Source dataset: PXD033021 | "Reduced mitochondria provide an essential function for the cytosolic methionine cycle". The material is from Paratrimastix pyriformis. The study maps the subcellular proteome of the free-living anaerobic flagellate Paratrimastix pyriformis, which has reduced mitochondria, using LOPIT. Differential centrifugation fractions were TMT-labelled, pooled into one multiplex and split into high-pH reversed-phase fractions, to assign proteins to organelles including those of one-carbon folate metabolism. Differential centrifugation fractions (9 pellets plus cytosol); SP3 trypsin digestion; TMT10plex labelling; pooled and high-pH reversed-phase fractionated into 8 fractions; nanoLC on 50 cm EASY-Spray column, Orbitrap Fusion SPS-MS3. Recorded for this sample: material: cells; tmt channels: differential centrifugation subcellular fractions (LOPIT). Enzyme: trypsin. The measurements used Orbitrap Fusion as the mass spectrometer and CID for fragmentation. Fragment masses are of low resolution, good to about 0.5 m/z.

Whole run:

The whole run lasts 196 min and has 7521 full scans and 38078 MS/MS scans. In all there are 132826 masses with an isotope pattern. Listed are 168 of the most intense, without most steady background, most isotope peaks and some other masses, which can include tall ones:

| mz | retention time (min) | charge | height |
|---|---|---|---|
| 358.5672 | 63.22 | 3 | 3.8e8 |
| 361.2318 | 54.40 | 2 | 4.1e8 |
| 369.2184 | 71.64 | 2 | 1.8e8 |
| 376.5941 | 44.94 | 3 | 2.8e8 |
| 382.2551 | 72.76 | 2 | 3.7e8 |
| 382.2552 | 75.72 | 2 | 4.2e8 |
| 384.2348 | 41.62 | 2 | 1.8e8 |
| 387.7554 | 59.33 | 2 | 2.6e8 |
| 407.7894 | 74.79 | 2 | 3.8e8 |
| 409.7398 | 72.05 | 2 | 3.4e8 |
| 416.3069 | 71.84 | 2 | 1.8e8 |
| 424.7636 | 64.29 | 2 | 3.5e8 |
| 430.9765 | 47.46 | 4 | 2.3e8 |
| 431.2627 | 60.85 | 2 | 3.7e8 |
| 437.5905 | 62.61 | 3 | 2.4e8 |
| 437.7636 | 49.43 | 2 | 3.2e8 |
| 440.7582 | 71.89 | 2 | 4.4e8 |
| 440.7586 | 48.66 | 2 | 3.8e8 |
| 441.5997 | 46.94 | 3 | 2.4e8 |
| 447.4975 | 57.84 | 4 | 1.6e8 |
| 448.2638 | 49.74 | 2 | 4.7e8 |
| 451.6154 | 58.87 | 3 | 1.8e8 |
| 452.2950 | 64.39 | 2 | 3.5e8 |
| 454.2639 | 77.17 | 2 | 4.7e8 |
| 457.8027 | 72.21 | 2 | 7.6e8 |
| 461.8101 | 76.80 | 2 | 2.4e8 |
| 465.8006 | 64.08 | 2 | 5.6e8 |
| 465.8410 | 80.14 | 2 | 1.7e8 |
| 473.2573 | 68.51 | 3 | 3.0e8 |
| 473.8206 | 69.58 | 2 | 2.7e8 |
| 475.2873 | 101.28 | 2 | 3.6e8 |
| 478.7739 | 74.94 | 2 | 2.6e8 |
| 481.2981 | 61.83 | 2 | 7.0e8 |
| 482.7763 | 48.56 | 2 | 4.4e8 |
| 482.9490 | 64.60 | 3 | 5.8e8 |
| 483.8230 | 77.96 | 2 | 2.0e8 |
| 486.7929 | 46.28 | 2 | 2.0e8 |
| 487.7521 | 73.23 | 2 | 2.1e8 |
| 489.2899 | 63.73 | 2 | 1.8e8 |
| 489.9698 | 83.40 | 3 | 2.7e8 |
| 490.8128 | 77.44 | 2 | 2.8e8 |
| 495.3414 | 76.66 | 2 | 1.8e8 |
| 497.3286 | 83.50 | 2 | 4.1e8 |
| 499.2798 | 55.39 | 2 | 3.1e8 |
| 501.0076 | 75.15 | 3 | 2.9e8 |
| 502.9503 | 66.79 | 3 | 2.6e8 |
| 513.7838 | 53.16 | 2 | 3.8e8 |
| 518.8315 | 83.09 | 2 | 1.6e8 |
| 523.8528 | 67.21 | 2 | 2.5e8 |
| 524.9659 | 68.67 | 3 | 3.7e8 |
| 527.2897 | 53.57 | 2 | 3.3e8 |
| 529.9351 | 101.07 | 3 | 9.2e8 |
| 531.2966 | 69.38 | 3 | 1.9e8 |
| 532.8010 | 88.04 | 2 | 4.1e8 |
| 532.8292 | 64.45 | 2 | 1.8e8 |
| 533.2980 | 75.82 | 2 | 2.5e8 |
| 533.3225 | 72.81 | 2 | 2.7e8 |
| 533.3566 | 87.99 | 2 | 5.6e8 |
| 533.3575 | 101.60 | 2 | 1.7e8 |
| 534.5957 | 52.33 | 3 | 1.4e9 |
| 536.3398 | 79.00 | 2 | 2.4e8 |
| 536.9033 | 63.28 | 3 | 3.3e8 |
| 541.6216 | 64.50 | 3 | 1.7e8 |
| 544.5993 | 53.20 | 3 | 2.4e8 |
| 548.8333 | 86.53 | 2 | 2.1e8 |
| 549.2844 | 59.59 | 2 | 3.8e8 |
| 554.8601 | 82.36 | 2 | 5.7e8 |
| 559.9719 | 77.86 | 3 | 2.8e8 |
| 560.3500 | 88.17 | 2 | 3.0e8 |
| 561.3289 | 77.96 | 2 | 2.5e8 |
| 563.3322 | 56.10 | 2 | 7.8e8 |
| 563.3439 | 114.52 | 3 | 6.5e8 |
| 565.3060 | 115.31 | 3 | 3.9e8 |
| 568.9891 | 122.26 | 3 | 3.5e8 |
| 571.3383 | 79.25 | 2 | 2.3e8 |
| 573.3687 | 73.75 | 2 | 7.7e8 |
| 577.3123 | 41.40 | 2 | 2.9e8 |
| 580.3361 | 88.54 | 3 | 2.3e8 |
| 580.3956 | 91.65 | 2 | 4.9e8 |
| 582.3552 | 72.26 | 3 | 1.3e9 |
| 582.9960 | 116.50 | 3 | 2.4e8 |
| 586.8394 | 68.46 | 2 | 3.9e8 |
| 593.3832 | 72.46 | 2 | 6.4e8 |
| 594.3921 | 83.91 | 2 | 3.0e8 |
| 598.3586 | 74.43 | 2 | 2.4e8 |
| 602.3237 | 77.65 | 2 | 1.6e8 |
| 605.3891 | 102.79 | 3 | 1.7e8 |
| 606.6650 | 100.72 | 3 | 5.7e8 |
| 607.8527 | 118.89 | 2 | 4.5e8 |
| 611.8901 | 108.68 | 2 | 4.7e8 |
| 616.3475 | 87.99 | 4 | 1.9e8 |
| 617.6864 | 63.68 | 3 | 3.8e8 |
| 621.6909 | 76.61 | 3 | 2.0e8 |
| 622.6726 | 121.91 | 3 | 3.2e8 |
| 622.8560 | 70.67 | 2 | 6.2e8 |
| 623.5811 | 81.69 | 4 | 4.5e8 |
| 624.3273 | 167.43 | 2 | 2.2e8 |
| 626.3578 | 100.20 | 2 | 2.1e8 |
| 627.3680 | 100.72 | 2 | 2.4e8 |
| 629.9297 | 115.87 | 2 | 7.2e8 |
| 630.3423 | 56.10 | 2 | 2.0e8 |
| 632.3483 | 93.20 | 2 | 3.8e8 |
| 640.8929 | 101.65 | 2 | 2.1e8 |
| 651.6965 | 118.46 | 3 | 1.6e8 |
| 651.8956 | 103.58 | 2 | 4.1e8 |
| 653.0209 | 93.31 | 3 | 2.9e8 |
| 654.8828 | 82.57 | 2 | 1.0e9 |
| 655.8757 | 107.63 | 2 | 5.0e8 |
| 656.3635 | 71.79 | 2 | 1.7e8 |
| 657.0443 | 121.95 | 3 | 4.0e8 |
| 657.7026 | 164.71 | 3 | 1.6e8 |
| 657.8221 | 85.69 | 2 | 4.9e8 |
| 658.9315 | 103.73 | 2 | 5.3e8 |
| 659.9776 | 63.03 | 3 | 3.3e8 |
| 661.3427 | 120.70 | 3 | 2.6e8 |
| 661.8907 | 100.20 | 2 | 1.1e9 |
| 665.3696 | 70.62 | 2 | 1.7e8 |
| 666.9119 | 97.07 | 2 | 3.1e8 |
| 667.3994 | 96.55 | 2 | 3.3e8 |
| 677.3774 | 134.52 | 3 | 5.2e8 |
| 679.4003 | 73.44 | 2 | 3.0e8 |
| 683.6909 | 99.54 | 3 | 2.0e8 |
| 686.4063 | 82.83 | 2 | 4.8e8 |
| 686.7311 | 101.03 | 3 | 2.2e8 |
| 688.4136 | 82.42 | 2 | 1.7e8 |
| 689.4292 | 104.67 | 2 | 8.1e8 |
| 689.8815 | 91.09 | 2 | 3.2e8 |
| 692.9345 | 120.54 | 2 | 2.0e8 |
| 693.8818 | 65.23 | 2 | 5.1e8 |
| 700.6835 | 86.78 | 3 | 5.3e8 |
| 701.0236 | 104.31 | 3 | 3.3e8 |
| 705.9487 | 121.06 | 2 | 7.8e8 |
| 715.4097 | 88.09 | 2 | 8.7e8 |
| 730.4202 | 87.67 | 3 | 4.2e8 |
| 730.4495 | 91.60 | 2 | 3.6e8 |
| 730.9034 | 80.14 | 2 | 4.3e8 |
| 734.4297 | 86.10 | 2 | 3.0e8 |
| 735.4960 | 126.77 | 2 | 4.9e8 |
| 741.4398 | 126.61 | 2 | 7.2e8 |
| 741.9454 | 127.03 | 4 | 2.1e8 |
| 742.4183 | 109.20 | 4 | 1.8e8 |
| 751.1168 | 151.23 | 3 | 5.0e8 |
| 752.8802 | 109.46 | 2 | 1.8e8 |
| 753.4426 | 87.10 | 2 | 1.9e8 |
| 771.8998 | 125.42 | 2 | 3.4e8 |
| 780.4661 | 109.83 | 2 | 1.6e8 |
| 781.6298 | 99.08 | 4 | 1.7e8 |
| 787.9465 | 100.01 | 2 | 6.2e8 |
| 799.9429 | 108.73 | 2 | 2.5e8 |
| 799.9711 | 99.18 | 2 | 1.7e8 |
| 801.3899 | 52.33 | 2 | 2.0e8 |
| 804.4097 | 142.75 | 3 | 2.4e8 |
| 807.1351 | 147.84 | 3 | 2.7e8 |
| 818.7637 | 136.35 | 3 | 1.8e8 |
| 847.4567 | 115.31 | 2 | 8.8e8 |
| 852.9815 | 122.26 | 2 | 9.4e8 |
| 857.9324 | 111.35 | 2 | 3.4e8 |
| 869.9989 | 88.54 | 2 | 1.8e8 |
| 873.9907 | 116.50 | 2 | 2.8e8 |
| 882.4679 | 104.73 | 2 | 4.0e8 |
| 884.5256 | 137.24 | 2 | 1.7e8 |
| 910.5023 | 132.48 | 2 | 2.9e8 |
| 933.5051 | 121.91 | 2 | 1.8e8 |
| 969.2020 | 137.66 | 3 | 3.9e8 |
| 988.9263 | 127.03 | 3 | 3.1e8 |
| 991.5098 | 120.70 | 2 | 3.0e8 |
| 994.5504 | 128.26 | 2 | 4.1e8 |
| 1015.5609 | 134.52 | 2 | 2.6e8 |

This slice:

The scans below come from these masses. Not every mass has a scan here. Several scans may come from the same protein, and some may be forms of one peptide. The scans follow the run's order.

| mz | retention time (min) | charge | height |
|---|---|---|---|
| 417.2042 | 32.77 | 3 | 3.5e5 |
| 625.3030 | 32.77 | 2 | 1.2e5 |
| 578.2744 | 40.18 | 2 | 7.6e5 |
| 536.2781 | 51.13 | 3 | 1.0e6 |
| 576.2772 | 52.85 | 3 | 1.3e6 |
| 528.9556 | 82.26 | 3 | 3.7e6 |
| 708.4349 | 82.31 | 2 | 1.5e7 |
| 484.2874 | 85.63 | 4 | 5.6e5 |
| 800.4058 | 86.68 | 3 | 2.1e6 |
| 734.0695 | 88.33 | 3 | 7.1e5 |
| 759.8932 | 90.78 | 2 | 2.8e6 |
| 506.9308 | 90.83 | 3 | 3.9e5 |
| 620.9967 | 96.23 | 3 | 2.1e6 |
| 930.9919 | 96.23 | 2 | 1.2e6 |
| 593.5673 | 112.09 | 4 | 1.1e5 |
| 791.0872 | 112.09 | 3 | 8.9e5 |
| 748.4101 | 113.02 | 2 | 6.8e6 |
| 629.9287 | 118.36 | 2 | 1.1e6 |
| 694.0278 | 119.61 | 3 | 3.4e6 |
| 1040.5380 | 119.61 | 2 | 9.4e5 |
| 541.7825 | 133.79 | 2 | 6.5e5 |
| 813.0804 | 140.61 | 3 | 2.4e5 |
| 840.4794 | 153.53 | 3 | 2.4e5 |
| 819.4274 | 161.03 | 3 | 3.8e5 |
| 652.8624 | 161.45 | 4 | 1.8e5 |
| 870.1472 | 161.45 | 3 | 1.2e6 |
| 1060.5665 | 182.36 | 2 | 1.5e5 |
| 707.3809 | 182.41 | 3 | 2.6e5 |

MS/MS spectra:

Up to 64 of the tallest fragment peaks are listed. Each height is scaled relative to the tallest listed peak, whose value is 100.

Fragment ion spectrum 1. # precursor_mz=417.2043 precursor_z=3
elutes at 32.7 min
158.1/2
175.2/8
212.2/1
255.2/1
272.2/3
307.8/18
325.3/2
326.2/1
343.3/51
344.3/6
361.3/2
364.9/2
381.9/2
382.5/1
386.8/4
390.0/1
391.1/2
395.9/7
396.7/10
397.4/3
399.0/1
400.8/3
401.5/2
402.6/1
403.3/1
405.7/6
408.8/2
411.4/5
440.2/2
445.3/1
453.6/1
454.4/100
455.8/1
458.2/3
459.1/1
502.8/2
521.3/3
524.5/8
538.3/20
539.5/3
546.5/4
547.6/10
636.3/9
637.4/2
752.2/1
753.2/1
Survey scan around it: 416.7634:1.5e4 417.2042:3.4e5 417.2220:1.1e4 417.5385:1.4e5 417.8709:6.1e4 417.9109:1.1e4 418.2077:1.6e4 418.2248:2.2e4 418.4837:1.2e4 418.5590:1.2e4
Matched peaks: 175.2 y1+ +R; 343.3 y3+ +PA; 458.2 y4+ +D; 307.8 y5++ +R; 521.3 b2+ +(tmt)-MC(cam); 636.3 b3+ +D; 396.7 b4++ +R; 454.4 b5++ +D; 502.8 b6++ +P; 538.3 b7++ +A; 325.3 y3-H2O+; 440.2 y4-H2O+; 411.4 precursor-H2O+++; 459.1 y4+ isotope; 637.4 b3+ isotope
Proposed peptide: (tmt)-MC(cam)DRDPAR
Chance of being right: 99%
Protein: non-specific serine/threonine protein kinase (PAPYR_9450, A0ABQ8U8A2)

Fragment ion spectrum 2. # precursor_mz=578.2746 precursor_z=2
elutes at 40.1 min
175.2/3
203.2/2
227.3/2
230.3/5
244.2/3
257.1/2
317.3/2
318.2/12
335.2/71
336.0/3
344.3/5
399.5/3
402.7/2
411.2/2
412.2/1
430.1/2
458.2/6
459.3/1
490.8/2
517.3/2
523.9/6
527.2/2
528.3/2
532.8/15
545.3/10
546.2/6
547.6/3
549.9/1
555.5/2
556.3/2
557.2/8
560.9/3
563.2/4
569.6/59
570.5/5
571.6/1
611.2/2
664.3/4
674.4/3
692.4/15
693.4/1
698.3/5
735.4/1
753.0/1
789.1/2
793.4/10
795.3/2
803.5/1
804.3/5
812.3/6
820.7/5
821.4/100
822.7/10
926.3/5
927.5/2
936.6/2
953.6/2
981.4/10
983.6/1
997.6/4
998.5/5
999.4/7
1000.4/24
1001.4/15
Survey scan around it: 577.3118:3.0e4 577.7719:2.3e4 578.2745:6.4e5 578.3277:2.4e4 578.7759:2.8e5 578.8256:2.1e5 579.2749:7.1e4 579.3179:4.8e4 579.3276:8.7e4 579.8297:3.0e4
Matched peaks: 175.2 y1+ +R; 335.2 y2+ +C(cam); 698.3 y5+ +SFE; 812.3 y6+ +N; 344.3 b1+ +(tmt)-N; 458.2 b2+ +N; 545.3 b3+ +S; 692.4 b4+ +F; 821.4 b5+ +E; 981.4 b6+ +C(cam); 318.2 y2-NH3+; 527.2 b3-H2O+; 674.4 b4-H2O+; 793.4 a5+; 569.6 precursor-H2O++; 459.3 b2+ isotope; 693.4 b4+ isotope
Proposed peptide: (tmt)-NNSFEC(cam)R
Chance of being right: 99%
Protein: DNA-directed RNA polymerase subunit beta (PAPYR_7509, A0ABQ8UHD9)

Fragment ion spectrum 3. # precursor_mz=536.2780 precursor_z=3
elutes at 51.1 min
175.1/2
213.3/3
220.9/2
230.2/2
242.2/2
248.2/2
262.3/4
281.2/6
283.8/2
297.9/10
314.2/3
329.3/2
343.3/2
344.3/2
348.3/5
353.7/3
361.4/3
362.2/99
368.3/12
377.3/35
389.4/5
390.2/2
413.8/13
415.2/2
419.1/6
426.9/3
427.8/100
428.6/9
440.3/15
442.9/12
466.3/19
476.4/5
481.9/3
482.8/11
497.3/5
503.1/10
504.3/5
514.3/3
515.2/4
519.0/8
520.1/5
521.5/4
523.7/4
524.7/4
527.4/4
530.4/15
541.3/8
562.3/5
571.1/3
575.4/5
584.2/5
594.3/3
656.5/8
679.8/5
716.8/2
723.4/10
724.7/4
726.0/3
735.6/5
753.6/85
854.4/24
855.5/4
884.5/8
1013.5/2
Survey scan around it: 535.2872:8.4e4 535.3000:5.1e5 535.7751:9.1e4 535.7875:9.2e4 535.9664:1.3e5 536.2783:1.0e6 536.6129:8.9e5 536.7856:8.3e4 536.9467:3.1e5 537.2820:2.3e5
Matched peaks: 175.1 y1+ +R; 343.3 y3+ +PA; 440.3 y4+ +P; 541.3 y5+ +T; 656.5 y6+ +D; 753.6 y7+ +P; 377.3 y7++; 884.5 y8+ +M; 442.9 y8++; 1013.5 y9+ +E; 329.3 b1+ +(tmt)-V; 466.3 b2+ +H; 594.3 b3+ +Q; 297.9 b3++; 723.4 b4+ +E; 362.2 b4++; 854.4 b5+ +M; 427.8 b5++; 476.4 b6++ +P; 584.2 b8++ +DT; 368.3 y7-H2O++; 530.4 precursor-H2O+++; 855.5 b5+ isotope
Proposed peptide: (tmt)-VHQEMPDTPPAR
Chance of being right: 99%
Protein: Ubiquitin-like domain-containing protein (PAPYR_3187, A0ABQ8UMZ7)

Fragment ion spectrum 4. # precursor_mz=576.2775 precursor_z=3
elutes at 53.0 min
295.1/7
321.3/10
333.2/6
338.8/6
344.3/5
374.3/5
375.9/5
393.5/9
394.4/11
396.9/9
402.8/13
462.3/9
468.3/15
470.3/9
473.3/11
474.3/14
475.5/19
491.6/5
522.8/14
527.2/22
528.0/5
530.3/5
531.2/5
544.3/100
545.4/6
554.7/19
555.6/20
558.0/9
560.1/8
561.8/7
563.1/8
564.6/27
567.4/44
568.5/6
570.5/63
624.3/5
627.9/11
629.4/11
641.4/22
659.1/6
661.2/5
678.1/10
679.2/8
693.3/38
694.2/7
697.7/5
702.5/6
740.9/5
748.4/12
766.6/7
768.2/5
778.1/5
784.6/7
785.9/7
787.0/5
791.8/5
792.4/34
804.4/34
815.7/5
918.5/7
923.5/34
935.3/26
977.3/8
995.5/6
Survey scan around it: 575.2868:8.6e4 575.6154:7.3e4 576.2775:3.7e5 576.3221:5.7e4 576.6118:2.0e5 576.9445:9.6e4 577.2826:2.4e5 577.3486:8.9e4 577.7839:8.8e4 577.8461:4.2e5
Matched peaks: 333.2 y3+ +TGR; 470.3 y4+ +H; 527.2 y5+ +G; 641.4 y6+ +N; 321.3 y6++; 804.4 y7+ +Y; 402.8 y7++; 935.3 y8+ +M; 468.3 y8++; 693.3 b4+; 792.4 b5+ +V; 396.9 b5++; 923.5 b6+ +M; 462.3 b6++; 629.4 b9++ +YNG; 748.4 b11++ +HT; 624.3 y6-NH3+; 570.5 precursor-H2O+++; 528.0 y5+ isotope; 694.2 b4+ isotope
Proposed peptide: (tmt)-YGNEVMYNGHTGR
Chance of being right: 99%
Protein: DNA-directed RNA polymerase subunit beta (PAPYR_7509, A0ABQ8UHD9)

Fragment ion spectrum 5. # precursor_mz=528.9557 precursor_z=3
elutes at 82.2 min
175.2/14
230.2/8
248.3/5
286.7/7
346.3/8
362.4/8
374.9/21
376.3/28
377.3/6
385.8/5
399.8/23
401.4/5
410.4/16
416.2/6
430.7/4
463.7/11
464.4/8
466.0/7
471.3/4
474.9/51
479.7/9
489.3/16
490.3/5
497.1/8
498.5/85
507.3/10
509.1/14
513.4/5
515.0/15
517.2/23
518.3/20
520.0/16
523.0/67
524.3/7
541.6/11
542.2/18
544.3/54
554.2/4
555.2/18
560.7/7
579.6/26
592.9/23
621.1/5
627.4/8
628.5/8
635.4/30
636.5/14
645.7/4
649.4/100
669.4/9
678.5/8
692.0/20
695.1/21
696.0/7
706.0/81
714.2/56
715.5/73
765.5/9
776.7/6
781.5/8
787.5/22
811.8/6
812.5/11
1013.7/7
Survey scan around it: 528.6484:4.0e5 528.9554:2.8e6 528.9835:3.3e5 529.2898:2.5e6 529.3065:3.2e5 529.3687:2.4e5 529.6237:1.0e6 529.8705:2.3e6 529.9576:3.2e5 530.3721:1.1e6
Matched peaks: 175.2 y1+ +R; 401.4 y3+ +LL; 498.5 y4+ +P; 627.4 y5+ +E; 787.5 y6+ +C(cam); 1013.7 y8+ +PE; 507.3 y8++; 416.2 b1+ +(tmt)-W; 286.7 b2++ +R; 669.4 b3+ +P; 399.8 b4++ +E; 479.7 b5++ +C(cam); 592.9 b7++ +EP; 649.4 b8++ +L; 706.0 b9++ +L; 555.2 b2-NH3+; 781.5 b4-NH3+; 544.3 b6++ or a2+; 523.0 precursor-H2O+++
Proposed peptide: (tmt)-WRPEC(cam)EPLLR
Chance of being right: 99%
Protein: non-specific serine/threonine protein kinase (PAPYR_9450, A0ABQ8U8A2)

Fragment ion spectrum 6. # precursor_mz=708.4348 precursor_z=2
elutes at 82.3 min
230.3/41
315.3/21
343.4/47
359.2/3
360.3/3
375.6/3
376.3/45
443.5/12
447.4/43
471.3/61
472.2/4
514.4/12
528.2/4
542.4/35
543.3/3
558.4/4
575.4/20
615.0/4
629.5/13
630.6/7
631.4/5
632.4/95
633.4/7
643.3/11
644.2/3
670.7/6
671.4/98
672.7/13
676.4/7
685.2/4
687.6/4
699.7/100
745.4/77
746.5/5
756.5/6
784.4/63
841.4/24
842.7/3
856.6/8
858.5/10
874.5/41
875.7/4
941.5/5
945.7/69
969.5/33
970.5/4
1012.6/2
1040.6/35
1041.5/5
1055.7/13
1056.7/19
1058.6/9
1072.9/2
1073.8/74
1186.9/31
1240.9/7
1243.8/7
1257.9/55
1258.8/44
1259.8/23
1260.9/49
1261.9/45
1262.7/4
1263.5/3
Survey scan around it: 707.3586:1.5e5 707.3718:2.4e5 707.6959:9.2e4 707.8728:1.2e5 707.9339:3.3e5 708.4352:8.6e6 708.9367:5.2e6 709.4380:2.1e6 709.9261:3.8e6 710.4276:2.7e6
Matched peaks: 376.3 y1+ +K(tmt); 447.4 y2+ +A; 575.4 y3+ +Q; 632.4 y4+ +G; 745.4 y5+ +L; 874.5 y6+ +E; 945.7 y7+ +A; 1073.8 y8+ +Q; 343.4 b1+ +(tmt)-L; 471.3 b2+ +Q; 542.4 b3+ +A; 671.4 b4+ +E; 784.4 b5+ +L; 841.4 b6+ +G; 969.5 b7+ +Q; 1040.6 b8+ +A; 359.2 y1-NH3+; 558.4 y3-NH3+; 856.6 y6-H2O+; 1055.7 y8-H2O+; 315.3 a1+; 514.4 a3+; 643.3 a4+; 756.5 a5+; 941.5 a7+; 1012.6 a8+; 699.7 precursor-H2O++; 472.2 b2+ isotope; 543.3 b3+ isotope; 633.4 y4+ isotope; 746.5 y5+ isotope; 875.7 y6+ isotope; 970.5 b7+ isotope; 1041.5 b8+ isotope
Proposed peptide: (tmt)-LQAELGQAK(tmt)
Chance of being right: 99%
Protein: RhoGEF domain (PAPYR_6273, A0ABQ8UHZ3)

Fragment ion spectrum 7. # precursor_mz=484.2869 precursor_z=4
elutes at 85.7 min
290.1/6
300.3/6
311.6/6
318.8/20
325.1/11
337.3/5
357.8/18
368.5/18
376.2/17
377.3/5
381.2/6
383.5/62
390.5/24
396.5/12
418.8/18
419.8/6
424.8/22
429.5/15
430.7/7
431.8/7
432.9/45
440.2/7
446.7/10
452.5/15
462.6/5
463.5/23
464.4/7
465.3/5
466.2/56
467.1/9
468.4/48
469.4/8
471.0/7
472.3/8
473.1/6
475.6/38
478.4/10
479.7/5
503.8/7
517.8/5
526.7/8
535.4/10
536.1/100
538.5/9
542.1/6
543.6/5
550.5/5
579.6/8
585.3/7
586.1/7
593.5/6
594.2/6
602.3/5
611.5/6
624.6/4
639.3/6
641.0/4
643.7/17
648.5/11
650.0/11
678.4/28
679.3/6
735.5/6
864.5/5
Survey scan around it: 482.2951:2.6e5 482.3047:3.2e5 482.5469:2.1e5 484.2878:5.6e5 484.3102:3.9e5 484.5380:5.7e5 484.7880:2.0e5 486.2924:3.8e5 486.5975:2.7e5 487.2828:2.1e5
Matched peaks: 376.2 y1+ +K(tmt); 650.0 y9++; 678.4 y10++ +G; 466.2 b2+ +(tmt)-VH; 318.8 b4++ +LG; 383.5 b5++ +E; 864.5 b6+ +V; 432.9 b6++; 611.5 b9++ +PIM(ox); 478.4 y6-H2O++; 472.3 b7-H2O++; 536.1 y7++ or y12+++; 377.3 y1+ isotope; 467.1 b2+ isotope
Proposed peptide: (tmt)-VHLGEVPIM(ox)LHSK(tmt)
Chance of being right: 99%
Protein: DNA-directed RNA polymerase subunit beta (PAPYR_7509, A0ABQ8UHD9)

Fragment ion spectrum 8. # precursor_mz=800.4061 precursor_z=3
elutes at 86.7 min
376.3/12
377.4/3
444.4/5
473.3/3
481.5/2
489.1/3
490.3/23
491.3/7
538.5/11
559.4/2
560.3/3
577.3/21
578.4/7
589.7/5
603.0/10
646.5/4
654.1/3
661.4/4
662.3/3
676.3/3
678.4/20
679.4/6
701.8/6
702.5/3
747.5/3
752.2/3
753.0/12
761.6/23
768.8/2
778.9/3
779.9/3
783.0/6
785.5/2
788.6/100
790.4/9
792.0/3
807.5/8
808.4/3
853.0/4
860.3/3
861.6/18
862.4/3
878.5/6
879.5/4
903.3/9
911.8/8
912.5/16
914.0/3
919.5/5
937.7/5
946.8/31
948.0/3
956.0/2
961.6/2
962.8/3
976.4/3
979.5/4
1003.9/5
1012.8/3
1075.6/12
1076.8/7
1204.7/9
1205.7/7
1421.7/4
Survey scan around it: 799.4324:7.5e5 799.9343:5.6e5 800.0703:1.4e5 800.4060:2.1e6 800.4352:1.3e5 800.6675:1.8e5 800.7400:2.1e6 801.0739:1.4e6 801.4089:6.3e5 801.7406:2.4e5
Matched peaks: 376.3 y1+ +K(tmt); 490.3 y2+ +N; 577.3 y3+ +S; 678.4 y4+ +T; 807.5 y5+ +E; 878.5 y6+ +A; 979.5 y7+ +T; 444.4 b2+ +(tmt)-TI; 676.3 b4+ +TM; 919.5 b6+ +QD; 976.4 b7+ +G; 1075.6 b8+ +V; 538.5 b8++; 1204.7 b9+ +E; 603.0 b9++; 646.5 b10++ +S; 761.6 b12++ +ET; 861.6 b14++ +AE; 911.8 b15++ +T; 473.3 y2-NH3+; 559.4 y3-H2O+; 560.3 y3-NH3+; 661.4 y4-NH3+; 790.4 y5-NH3+; 961.6 y7-H2O+; 701.8 b11-H2O++; 946.8 b16-H2O++; 903.3 b15-H2O++ or b15-NH3++; 377.4 y1+ isotope; 491.3 y2+ isotope; 578.4 y3+ isotope; 679.4 y4+ isotope; 808.4 y5+ isotope; 1076.8 b8+ isotope; 1205.7 b9+ isotope
Proposed peptide: (tmt)-TITMQDGVESETAETSNK(tmt)
Chance of being right: 99%
Protein: DNA-directed RNA polymerase subunit beta (PAPYR_7509, A0ABQ8UHD9)

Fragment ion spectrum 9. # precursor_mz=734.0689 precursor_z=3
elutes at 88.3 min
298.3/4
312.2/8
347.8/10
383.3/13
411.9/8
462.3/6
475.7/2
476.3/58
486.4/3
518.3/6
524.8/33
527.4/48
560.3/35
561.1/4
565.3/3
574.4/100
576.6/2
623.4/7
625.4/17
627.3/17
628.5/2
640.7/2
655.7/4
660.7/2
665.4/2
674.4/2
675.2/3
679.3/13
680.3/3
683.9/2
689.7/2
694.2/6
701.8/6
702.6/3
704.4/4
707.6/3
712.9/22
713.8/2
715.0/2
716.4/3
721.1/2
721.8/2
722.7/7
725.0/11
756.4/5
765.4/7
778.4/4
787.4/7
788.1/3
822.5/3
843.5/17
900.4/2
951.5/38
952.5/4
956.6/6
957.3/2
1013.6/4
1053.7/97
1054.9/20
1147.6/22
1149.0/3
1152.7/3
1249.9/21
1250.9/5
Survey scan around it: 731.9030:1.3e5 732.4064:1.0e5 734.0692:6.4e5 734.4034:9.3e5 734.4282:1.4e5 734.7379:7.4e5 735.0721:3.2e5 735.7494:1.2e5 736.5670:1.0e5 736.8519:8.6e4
Matched peaks: 627.3 y5+; 756.4 y6+ +E; 843.5 y7+ +S; 956.6 y8+ +L; 1053.7 y9+ +P; 527.4 y9++; 1152.7 y10+ +V; 1249.9 y11+ +P; 625.4 y11++; 486.4 b2+ +(tmt)-QQ; 623.4 b3+ +H; 312.2 b3++; 347.8 b4++ +A; 765.4 b5+ +A; 822.5 b6+ +G; 411.9 b6++; 951.5 b7+ +E; 476.3 b7++; 524.8 b8++ +P; 1147.6 b9+ +V; 574.4 b9++; 679.3 b11++ +PL; 787.4 b13++ +SE; 1013.6 b17++; 383.3 y3-H2O+ or b5++; 628.5 y5+ isotope; 952.5 b7+ isotope; 1250.9 y11+ isotope
Proposed peptide: (tmt)-QQHAAGEPVPLSEPEILR
Chance of being right: 99%
Protein: Polycystic kidney disease 2 (PAPYR_6083, A0ABQ8UG74)

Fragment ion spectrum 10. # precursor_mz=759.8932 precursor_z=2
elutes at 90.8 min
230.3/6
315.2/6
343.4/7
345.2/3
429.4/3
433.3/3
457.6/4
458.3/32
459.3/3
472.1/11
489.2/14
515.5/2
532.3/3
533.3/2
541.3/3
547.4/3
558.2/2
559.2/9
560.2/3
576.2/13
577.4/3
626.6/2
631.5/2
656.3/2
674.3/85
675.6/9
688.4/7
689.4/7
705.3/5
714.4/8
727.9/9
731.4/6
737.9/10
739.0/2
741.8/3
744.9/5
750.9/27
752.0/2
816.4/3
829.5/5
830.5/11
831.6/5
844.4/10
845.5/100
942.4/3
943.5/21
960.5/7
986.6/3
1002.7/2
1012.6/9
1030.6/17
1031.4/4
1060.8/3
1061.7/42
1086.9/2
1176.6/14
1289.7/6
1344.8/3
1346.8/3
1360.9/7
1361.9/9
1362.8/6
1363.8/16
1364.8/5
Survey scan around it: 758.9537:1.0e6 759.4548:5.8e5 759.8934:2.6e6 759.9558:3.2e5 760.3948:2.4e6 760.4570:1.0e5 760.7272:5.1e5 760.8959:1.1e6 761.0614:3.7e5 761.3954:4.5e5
Matched peaks: 489.2 y4+; 576.2 y5+ +S; 845.5 y8+ +GLV; 960.5 y9+ +D; 1061.7 y10+ +T; 1176.6 y11+ +D; 343.4 b1+ +(tmt)-L; 458.3 b2+ +D; 674.3 b4+ +TD; 731.4 b5+ +G; 844.4 b6+ +L; 1030.6 b8+ +VS; 1344.8 b11+ +PGC(cam); 942.4 y9-H2O+; 541.3 b3-H2O+; 656.3 b4-H2O+; 714.4 b5-NH3+; 1012.6 b8-H2O+; 315.2 a1+; 559.2 y5-NH3+ or b3+; 943.5 b7+ or y9-NH3+; 750.9 precursor-H2O++; 459.3 b2+ isotope; 577.4 y5+ isotope; 1031.4 b8+ isotope
Proposed peptide: (tmt)-LDTDGLVSPGC(cam)R
Chance of being right: 99%
Protein: DNA-directed RNA polymerase subunit beta (PAPYR_7509, A0ABQ8UHD9)

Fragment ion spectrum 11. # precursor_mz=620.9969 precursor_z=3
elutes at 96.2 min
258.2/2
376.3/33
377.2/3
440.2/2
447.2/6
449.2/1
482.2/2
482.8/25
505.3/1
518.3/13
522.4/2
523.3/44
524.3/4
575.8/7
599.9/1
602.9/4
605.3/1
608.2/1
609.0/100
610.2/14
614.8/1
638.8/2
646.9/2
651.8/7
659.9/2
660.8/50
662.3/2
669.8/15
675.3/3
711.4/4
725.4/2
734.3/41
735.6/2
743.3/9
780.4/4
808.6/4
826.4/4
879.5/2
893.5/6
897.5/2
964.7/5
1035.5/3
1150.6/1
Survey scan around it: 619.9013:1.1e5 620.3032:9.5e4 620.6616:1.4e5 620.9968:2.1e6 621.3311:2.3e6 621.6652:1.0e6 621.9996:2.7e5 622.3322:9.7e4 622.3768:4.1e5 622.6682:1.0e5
Matched peaks: 376.3 y1+ +K(tmt); 523.3 y2+ +F; 711.4 y4+ +ST; 826.4 y5+ +D; 897.5 y6+ +A; 780.4 b5+; 893.5 b6+ +L; 447.2 b6++; 482.8 b7++ +A; 1035.5 b8+ +A; 518.3 b8++; 1150.6 b9+ +D; 575.8 b9++; 669.8 b11++ +ST; 743.3 b12++ +F; 660.8 b11-H2O++; 734.3 b12-H2O++; 377.2 y1+ isotope; 524.3 y2+ isotope
Proposed peptide: (tmt)-GSQYDLAADSTFK(tmt)
Chance of being right: 99%
Protein: Ubiquitin-like domain-containing protein (PAPYR_3187, A0ABQ8UMZ7)

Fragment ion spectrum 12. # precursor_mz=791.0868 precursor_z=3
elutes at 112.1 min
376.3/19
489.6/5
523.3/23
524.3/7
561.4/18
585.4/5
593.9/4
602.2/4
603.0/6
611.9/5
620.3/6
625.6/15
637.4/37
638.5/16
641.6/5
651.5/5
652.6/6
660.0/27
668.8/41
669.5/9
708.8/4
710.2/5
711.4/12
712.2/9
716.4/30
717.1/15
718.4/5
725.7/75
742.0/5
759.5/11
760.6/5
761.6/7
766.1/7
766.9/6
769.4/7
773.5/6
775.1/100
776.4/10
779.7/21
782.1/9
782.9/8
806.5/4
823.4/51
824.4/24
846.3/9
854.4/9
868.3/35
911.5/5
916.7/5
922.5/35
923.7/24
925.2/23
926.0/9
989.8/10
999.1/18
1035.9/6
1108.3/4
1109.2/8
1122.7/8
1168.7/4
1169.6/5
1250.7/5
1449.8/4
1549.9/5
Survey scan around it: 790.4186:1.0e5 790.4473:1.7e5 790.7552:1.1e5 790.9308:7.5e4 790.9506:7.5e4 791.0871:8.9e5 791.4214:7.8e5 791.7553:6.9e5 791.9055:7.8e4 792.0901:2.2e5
Matched peaks: 376.3 y1+ +K(tmt); 523.3 y2+ +F; 637.4 y3+ +N; 823.4 y4+ +W; 922.5 y5+ +V; 1122.7 y7+ +SI; 1250.7 y8+ +Q; 776.4 b4+; 561.4 b7++ +SEE; 625.6 b8++ +Q; 668.8 b9++ +S; 1449.8 b10+ +I; 725.7 b10++; 775.1 b11++ +V; 868.3 b12++ +W; 925.2 b13++ +N; 620.3 y3-NH3+; 806.5 y4-NH3+; 660.0 b9-H2O++; 716.4 b10-H2O++; 989.8 b14-H2O++ or b14-NH3++; 524.3 y2+ isotope; 638.5 y3+ isotope; 824.4 y4+ isotope; 923.7 y5+ isotope
Proposed peptide: (tmt)-RNEFSEEQSIVWNFK(tmt)
Chance of being right: 99%
Protein: DNA-directed RNA polymerase subunit beta (PAPYR_7509, A0ABQ8UHD9)

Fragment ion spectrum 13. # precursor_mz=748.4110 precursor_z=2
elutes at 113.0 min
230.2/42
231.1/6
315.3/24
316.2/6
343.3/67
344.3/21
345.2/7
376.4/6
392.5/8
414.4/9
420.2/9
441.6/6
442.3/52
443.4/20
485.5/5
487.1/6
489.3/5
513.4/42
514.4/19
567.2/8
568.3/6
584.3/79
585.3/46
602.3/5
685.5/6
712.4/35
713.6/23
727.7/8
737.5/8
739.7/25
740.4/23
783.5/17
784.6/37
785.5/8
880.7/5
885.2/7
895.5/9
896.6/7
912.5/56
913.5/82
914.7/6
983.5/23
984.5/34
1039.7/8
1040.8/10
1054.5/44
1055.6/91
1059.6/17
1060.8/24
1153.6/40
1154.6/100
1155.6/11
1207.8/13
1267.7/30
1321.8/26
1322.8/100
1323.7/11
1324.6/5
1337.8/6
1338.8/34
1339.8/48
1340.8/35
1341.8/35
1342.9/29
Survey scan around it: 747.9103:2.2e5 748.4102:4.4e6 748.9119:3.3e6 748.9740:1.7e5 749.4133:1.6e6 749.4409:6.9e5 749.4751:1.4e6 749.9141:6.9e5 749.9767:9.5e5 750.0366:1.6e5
Matched peaks: 584.3 y4+; 784.6 y6+ +AE; 912.5 y7+ +Q; 983.5 y8+ +A; 1054.5 y9+ +A; 1153.6 y10+ +V; 343.3 b1+ +(tmt)-L; 442.3 b2+ +V; 513.4 b3+ +A; 712.4 b5+ +AQ; 783.5 b6+ +A; 1059.6 b8+ +EF; 1321.8 b10+ +FD; 420.2 y3-NH3+; 567.2 y4-NH3+; 315.3 a1+; 414.4 a2+; 485.5 a3+; 895.5 b7-NH3+ or y7-NH3+; 739.7 precursor-H2O++; 740.4 precursor-NH3++; 443.4 b2+ isotope; 514.4 b3+ isotope; 785.5 y6+ isotope
Proposed peptide: (tmt)-LVAAQAEFFDR
Chance of being right: 99%
Protein: non-specific serine/threonine protein kinase (PAPYR_9450, A0ABQ8U8A2)

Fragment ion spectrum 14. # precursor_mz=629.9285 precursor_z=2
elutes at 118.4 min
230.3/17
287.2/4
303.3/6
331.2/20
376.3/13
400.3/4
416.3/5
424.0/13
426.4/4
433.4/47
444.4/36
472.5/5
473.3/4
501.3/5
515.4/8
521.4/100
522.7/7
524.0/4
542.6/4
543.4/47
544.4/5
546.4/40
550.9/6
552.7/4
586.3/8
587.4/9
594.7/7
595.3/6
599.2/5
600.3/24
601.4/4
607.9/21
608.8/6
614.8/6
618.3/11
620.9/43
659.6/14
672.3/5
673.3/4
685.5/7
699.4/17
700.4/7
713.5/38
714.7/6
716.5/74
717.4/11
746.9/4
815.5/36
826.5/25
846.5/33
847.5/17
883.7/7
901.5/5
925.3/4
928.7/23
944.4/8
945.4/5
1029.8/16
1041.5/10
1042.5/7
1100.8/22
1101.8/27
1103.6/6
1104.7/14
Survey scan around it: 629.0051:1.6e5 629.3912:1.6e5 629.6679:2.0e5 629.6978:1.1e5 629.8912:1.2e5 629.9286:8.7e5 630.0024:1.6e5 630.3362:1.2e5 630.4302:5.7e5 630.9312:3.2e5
Matched peaks: 376.3 y1+ +K(tmt); 433.4 y2+ +G; 546.4 y3+ +L; 659.6 y4+ +L; 716.5 y5+ +G; 815.5 y6+ +V; 928.7 y7+ +L; 331.2 b1+ +(tmt)-T; 444.4 b2+ +L; 543.4 b3+ +V; 600.3 b4+ +G; 713.5 b5+ +L; 826.5 b6+ +L; 883.7 b7+ +G; 699.4 y5-NH3+; 426.4 b2-H2O+; 303.3 a1+; 515.4 a3+; 685.5 a5+; 620.9 precursor-H2O++; 544.4 b3+ isotope; 601.4 b4+ isotope; 700.4 y5-NH3+ isotope; 717.4 y5+ isotope
Proposed peptide: (tmt)-TLVGLLGK(tmt)
Chance of being right: 99%
Protein: Polycystic kidney disease 2 (PAPYR_6083, A0ABQ8UG74)

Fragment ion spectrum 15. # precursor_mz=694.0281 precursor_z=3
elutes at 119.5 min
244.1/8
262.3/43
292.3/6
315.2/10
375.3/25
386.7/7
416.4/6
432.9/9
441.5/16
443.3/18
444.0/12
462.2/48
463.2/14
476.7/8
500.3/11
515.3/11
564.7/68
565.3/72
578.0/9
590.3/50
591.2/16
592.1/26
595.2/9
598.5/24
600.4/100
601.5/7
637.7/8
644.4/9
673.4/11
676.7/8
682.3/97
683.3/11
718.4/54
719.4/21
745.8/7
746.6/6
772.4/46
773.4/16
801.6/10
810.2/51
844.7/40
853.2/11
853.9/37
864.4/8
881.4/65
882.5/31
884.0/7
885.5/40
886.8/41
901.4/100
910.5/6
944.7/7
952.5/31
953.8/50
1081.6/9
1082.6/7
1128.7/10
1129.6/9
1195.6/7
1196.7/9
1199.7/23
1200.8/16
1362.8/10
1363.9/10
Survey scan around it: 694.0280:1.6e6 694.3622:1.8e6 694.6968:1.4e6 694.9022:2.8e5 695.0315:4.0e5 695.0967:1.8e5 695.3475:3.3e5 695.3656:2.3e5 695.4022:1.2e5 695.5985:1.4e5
Matched peaks: 262.3 y2+ +SR; 375.3 y3+ +I; 462.2 y4+ +S; 590.3 y5+ +Q; 718.4 y6+ +Q; 881.4 y7+ +Y; 441.5 y7++; 952.5 y8+ +A; 476.7 y8++; 1081.6 y9+ +E; 1195.6 y10+ +N; 598.5 y10++; 416.4 b1+ +(tmt)-W; 515.3 b2+ +V; 644.4 b3+ +E; 772.4 b4+ +Q; 386.7 b4++; 885.5 b5+ +I; 443.3 b5++; 500.3 b6++ +N; 1128.7 b7+ +E; 565.3 b7++; 1199.7 b8+ +A; 600.4 b8++; 682.3 b9++ +Y; 745.8 b10++ +Q; 810.2 b11++ +Q; 953.8 b14++ +SIS; 244.1 y2-H2O+; 844.7 b12-H2O++; 944.7 b14-H2O++; 463.2 y4+ isotope; 591.2 y5+ isotope; 719.4 y6+ isotope; 773.4 b4+ isotope; 882.5 y7+ isotope; 1082.6 y9+ isotope; 1129.6 b7+ isotope; 1200.8 b8+ isotope
Proposed peptide: (tmt)-WVEQINEAYQQSISR
Chance of being right: 99%
Protein: RhoGEF domain (PAPYR_6273, A0ABQ8UHZ3)

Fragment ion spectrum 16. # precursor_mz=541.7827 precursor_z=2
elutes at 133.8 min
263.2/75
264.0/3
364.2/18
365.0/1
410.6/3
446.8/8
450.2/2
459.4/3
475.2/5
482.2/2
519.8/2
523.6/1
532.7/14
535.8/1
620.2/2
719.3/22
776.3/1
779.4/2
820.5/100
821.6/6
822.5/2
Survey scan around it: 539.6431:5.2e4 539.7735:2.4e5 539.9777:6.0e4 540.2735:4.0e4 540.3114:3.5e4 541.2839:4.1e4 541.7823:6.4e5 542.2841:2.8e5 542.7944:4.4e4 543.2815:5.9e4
Matched peaks: 263.2 y2+ +PF; 364.2 y3+ +T; 719.3 b4+; 820.5 b5+ +T; 532.7 precursor-H2O++; 365.0 y3+ isotope; 821.6 b5+ isotope
Proposed peptide: (tmt)-VC(cam)MVTPF
Chance of being right: 95%
Protein: non-specific serine/threonine protein kinase (PAPYR_9450, A0ABQ8U8A2)

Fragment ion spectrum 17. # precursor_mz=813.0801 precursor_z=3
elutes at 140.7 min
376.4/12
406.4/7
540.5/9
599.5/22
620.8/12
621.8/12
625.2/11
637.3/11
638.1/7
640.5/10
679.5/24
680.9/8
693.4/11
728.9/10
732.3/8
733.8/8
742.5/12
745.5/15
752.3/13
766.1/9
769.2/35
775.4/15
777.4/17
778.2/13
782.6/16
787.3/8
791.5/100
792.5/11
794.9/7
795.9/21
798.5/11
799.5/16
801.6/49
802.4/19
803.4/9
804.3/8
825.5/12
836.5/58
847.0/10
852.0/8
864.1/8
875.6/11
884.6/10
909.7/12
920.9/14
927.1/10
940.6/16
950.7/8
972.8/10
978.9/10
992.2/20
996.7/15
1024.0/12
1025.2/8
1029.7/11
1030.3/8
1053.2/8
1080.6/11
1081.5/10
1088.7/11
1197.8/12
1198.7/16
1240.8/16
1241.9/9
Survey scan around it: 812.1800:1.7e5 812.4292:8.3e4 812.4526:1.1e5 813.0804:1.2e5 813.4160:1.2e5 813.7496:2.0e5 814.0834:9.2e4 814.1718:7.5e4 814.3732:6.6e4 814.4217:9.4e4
Matched peaks: 745.5 y7+; 972.8 y9+ +NL; 1029.7 y10+ +G; 1197.8 y12+ +PA; 599.5 y12++; 679.5 y13++ +C(cam); 801.6 y15++ +PF; 852.0 y16++ +T; 836.5 b5+; 1080.6 b7+ +PF; 1240.8 b8+ +C(cam); 733.8 b11++ +PAG; 847.0 b13++ +NL; 996.7 b16++ +DAL; 1053.2 b17++ +I; 1088.7 b18++ +A; 1241.9 b8+ isotope
Proposed peptide: (tmt)-VC(cam)M(ox)VTPFC(cam)PAGNLDALIASR
Chance of being right: 90%
Protein: non-specific serine/threonine protein kinase (PAPYR_9450, A0ABQ8U8A2)

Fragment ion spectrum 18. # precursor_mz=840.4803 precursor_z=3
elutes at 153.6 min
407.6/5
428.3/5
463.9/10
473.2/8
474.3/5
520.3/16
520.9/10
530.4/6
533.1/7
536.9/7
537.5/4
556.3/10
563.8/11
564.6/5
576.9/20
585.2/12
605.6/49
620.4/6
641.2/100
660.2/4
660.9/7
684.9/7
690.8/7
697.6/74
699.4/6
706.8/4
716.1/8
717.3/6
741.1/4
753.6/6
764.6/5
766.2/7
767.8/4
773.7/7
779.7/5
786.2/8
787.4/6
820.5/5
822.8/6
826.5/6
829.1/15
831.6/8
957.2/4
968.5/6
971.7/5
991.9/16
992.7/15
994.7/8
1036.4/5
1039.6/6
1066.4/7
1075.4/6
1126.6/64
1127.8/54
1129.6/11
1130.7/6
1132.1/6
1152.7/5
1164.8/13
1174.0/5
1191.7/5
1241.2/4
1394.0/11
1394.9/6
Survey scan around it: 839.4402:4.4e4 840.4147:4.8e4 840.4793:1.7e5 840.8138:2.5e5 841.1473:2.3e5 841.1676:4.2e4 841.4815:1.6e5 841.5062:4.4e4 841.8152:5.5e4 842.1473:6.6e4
Matched peaks: 585.2 y5+; 699.4 y6+ +N; 1126.6 y11+; 563.8 y11++; 620.4 y12++ +L; 741.1 y15++ +LGA; 556.3 b4+; 463.9 b7++ +C(cam)PL; 1039.6 b8+ +L; 520.3 b8++; 1152.7 b9+ +L; 576.9 b9++; 605.6 b10++ +G; 641.2 b11++ +A; 697.6 b12++ +L; 831.6 b15++ +PGD; 1191.7 b10-H2O+; 1127.8 y11+ isotope
Proposed peptide: (tmt)-IAAAC(cam)PLLLGALPGDASNPVTLR
Chance of being right: 90%
Protein: Importin N-terminal domain-containing protein (PAPYR_5789, A0ABQ8ULN6)

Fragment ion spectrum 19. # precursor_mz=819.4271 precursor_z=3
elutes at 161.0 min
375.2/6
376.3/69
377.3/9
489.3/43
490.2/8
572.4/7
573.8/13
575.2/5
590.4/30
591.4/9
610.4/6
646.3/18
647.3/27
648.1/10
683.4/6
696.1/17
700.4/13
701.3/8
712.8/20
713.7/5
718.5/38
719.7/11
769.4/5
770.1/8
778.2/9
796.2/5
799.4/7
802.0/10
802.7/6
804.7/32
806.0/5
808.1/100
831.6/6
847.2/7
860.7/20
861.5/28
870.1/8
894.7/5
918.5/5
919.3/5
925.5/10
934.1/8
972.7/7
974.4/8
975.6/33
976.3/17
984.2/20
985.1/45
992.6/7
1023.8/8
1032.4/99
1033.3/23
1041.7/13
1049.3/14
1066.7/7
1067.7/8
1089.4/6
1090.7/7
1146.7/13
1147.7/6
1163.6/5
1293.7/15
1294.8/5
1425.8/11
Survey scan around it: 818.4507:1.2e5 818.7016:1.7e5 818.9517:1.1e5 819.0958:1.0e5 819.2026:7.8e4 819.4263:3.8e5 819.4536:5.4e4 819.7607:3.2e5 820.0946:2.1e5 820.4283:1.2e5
Matched peaks: 376.3 y1+ +K(tmt); 489.3 y2+ +L; 590.4 y3+ +T; 718.5 y4+ +Q; 831.6 y5+ +L; 918.5 y6+ +S; 1163.6 y8+ +MN; 974.4 b6+; 1089.4 b7+ +N(deam); 1293.7 b9+ +GF; 712.8 b10++ +M; 770.1 b11++ +N; 870.1 b13++ +SL; 934.1 b14++ +Q; 572.4 y3-H2O+; 700.4 y4-H2O+; 804.7 b12-H2O++; 975.6 b15-H2O++; 647.3 b9++ or y9-H2O++; 1032.4 b16-H2O++ or y7+; 1146.7 b8+ or y8-NH3+; 377.3 y1+ isotope; 490.2 y2+ isotope; 591.4 y3+ isotope; 719.7 y4+ isotope; 1294.8 b9+ isotope
Proposed peptide: (tmt)-MYTSYVN(deam)GFMNSLQTLK(tmt)
Chance of being right: 50%
Other contenders: another sequence or form [50%]
Protein: RhoGEF domain (PAPYR_6273, A0ABQ8UHZ3), if the peptide is right

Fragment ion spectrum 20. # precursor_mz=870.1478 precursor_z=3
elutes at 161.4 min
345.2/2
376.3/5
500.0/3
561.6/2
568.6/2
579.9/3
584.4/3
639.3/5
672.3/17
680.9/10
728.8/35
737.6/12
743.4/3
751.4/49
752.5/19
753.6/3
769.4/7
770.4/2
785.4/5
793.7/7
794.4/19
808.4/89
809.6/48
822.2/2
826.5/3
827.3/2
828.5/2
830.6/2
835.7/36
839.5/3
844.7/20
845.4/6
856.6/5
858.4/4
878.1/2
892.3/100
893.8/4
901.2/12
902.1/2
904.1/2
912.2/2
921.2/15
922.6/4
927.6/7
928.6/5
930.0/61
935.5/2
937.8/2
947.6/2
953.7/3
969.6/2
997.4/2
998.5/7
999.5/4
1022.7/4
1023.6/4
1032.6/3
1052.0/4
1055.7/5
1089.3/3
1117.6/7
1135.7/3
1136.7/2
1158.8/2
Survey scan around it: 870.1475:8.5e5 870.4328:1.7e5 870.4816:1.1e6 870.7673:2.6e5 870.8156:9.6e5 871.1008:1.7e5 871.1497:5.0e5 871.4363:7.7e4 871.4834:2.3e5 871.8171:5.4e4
Matched peaks: 751.4 y4+; 808.4 y5+ +G; 1022.7 y7+ +TL; 1135.7 y8+ +L; 584.4 b4+; 769.4 b6+ +NA; 856.6 b7+ +S; 927.6 b8+ +A; 998.5 b9+ +A; 680.9 b12++ +C(cam)DS; 737.6 b13++ +L; 794.4 b14++ +L; 844.7 b15++ +T; 901.2 b16++ +L; 835.7 b15-H2O++; 672.3 b12-H2O++ or b12-NH3++; 752.5 y4+ isotope; 770.4 b6+ isotope; 809.6 y5+ isotope; 928.6 b8+ isotope; 999.5 b9+ isotope; 1136.7 y8+ isotope
Proposed peptide: (tmt)-IAGLNASAAC(cam)DSLLTLGPFMK(tmt)
Chance of being right: 99%
Protein: RhoGEF domain (PAPYR_6273, A0ABQ8UHZ3)

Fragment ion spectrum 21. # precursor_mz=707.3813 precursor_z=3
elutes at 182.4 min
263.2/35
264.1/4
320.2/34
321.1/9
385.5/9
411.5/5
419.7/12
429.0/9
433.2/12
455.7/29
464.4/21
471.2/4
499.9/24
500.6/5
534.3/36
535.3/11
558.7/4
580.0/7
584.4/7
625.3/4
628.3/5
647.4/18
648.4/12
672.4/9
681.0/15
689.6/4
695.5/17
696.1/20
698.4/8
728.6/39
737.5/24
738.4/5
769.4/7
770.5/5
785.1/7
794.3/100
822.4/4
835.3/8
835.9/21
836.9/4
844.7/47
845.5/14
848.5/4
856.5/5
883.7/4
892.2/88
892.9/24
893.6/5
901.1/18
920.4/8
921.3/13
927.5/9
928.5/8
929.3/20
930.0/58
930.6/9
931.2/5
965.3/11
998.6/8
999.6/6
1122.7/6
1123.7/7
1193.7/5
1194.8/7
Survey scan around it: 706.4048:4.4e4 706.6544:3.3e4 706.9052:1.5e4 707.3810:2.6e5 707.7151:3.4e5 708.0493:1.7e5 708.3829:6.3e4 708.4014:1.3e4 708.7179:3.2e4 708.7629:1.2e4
Relative to scan 20, the neutral mass is about 488.30 Da lighter. The peaks in common include scan 20's b7+, b8+, b9+, b12++, b13++, b14++, b15++ and b16++. Shifted by that mass: that scan's y4+ to 263.2 (y2+ here), y5+ to 320.2 (y3+ here), y7+ to 534.3 (y5+ here), y8+ to 647.4 (y6+ here).
Matched peaks: 263.2 y2+ +PF; 320.2 y3+ +G; 433.2 y4+ +L; 534.3 y5+ +T; 647.4 y6+ +L; 1193.7 y11+; 471.2 b3+ +(tmt)-IAG; 584.4 b4+ +L; 698.4 b5+ +N; 769.4 b6+ +A; 385.5 b6++; 856.5 b7+ +S; 429.0 b7++; 927.5 b8+ +A; 464.4 b8++; 998.6 b9+ +A; 499.9 b9++; 580.0 b10++ +C(cam); 681.0 b12++ +DS; 737.5 b13++ +L; 794.3 b14++ +L; 844.7 b15++ +T; 901.1 b16++ +L; 930.0 b17++ +G; 628.3 b11-H2O++; 728.6 b13-H2O++; 892.2 b16-H2O++; 535.3 y5+ isotope
Proposed peptide: (tmt)-IAGLNASAAC(cam)DSLLTLGPF
Chance of being right: 99%
Protein: RhoGEF domain (PAPYR_6273, A0ABQ8UHZ3)

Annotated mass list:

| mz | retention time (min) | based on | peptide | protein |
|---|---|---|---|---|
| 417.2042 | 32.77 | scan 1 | (tmt)-MC(cam)DRDPAR | non-specific serine/threonine protein kinase (A0ABQ8U8A2) |
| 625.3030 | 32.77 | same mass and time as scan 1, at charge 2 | (tmt)-MC(cam)DRDPAR | non-specific serine/threonine protein kinase (A0ABQ8U8A2) |
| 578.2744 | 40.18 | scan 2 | (tmt)-NNSFEC(cam)R | DNA-directed RNA polymerase subunit beta (A0ABQ8UHD9) |
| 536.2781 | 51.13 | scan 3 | (tmt)-VHQEMPDTPPAR | Ubiquitin-like domain-containing protein (A0ABQ8UMZ7) |
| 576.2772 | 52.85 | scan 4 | (tmt)-YGNEVMYNGHTGR | DNA-directed RNA polymerase subunit beta (A0ABQ8UHD9) |
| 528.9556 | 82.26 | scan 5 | (tmt)-WRPEC(cam)EPLLR | non-specific serine/threonine protein kinase (A0ABQ8U8A2) |
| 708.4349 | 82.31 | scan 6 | (tmt)-LQAELGQAK(tmt) | RhoGEF domain (A0ABQ8UHZ3) |
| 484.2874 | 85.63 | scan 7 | (tmt)-VHLGEVPIM(ox)LHSK(tmt) | DNA-directed RNA polymerase subunit beta (A0ABQ8UHD9) |
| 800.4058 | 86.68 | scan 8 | (tmt)-TITMQDGVESETAETSNK(tmt) | DNA-directed RNA polymerase subunit beta (A0ABQ8UHD9) |
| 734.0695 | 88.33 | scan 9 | (tmt)-QQHAAGEPVPLSEPEILR | Polycystic kidney disease 2 (A0ABQ8UG74) |
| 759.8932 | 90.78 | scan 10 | (tmt)-LDTDGLVSPGC(cam)R | DNA-directed RNA polymerase subunit beta (A0ABQ8UHD9) |
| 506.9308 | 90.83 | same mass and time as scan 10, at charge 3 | (tmt)-LDTDGLVSPGC(cam)R | DNA-directed RNA polymerase subunit beta (A0ABQ8UHD9) |
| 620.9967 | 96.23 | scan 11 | (tmt)-GSQYDLAADSTFK(tmt) | Ubiquitin-like domain-containing protein (A0ABQ8UMZ7) |
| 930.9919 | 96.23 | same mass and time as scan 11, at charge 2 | (tmt)-GSQYDLAADSTFK(tmt) | Ubiquitin-like domain-containing protein (A0ABQ8UMZ7) |
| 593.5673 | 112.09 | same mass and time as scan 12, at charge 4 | (tmt)-RNEFSEEQSIVWNFK(tmt) | DNA-directed RNA polymerase subunit beta (A0ABQ8UHD9) |
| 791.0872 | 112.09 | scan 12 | (tmt)-RNEFSEEQSIVWNFK(tmt) | DNA-directed RNA polymerase subunit beta (A0ABQ8UHD9) |
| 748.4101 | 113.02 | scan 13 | (tmt)-LVAAQAEFFDR | non-specific serine/threonine protein kinase (A0ABQ8U8A2) |
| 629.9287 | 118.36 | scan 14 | (tmt)-TLVGLLGK(tmt) | Polycystic kidney disease 2 (A0ABQ8UG74) |
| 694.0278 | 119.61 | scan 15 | (tmt)-WVEQINEAYQQSISR | RhoGEF domain (A0ABQ8UHZ3) |
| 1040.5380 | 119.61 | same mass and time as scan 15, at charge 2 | (tmt)-WVEQINEAYQQSISR | RhoGEF domain (A0ABQ8UHZ3) |
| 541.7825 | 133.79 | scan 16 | (tmt)-VC(cam)MVTPF | non-specific serine/threonine protein kinase (A0ABQ8U8A2) |
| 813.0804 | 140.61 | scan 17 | (tmt)-VC(cam)M(ox)VTPFC(cam)PAGNLDALIASR | non-specific serine/threonine protein kinase (A0ABQ8U8A2) |
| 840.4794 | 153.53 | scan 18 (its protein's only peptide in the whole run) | (tmt)-IAAAC(cam)PLLLGALPGDASNPVTLR | Importin N-terminal domain-containing protein (A0ABQ8ULN6) (rests on one peptide) |
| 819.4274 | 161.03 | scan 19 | (tmt)-MYTSYVN(deam)GFMNSLQTLK(tmt) (uncertain) | RhoGEF domain (A0ABQ8UHZ3), if the peptide is right |
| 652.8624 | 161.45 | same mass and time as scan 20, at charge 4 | (tmt)-IAGLNASAAC(cam)DSLLTLGPFMK(tmt) | RhoGEF domain (A0ABQ8UHZ3) |
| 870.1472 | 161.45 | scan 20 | (tmt)-IAGLNASAAC(cam)DSLLTLGPFMK(tmt) | RhoGEF domain (A0ABQ8UHZ3) |
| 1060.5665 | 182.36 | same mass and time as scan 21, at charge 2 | (tmt)-IAGLNASAAC(cam)DSLLTLGPF | RhoGEF domain (A0ABQ8UHZ3) |
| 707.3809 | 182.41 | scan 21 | (tmt)-IAGLNASAAC(cam)DSLLTLGPF | RhoGEF domain (A0ABQ8UHZ3) |

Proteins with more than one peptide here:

- Scans 1, 5, 13, 16 and 17: 5 peptides of non-specific serine/threonine protein kinase (PAPYR_9450, A0ABQ8U8A2). These scans cover residues 527-536, 701-711, 735-754 and 898-905 of its 923 residues.
- Scans 2, 4, 7, 8, 10 and 12: 6 peptides of DNA-directed RNA polymerase subunit beta (PAPYR_7509, A0ABQ8UHD9). These scans cover residues 131-161, 593-607, 854-865, 1028-1040 and 1137-1143 of its 1202 residues.
- Scans 3 and 11: 2 peptides of Ubiquitin-like domain-containing protein (PAPYR_3187, A0ABQ8UMZ7). These scans cover residues 114-125 and 186-198 of its 435 residues.
- Scans 6, 15, 20 and 21: 4 peptides of RhoGEF domain (PAPYR_6273, A0ABQ8UHZ3). These scans cover residues 7-15, 472-492 and 716-730 of its 758 residues. Scan 19 may belong here too.
- Scans 9 and 14: 2 peptides of Polycystic kidney disease 2 (PAPYR_6083, A0ABQ8UG74). These scans cover residues 601-618 and 637-644 of its 751 residues.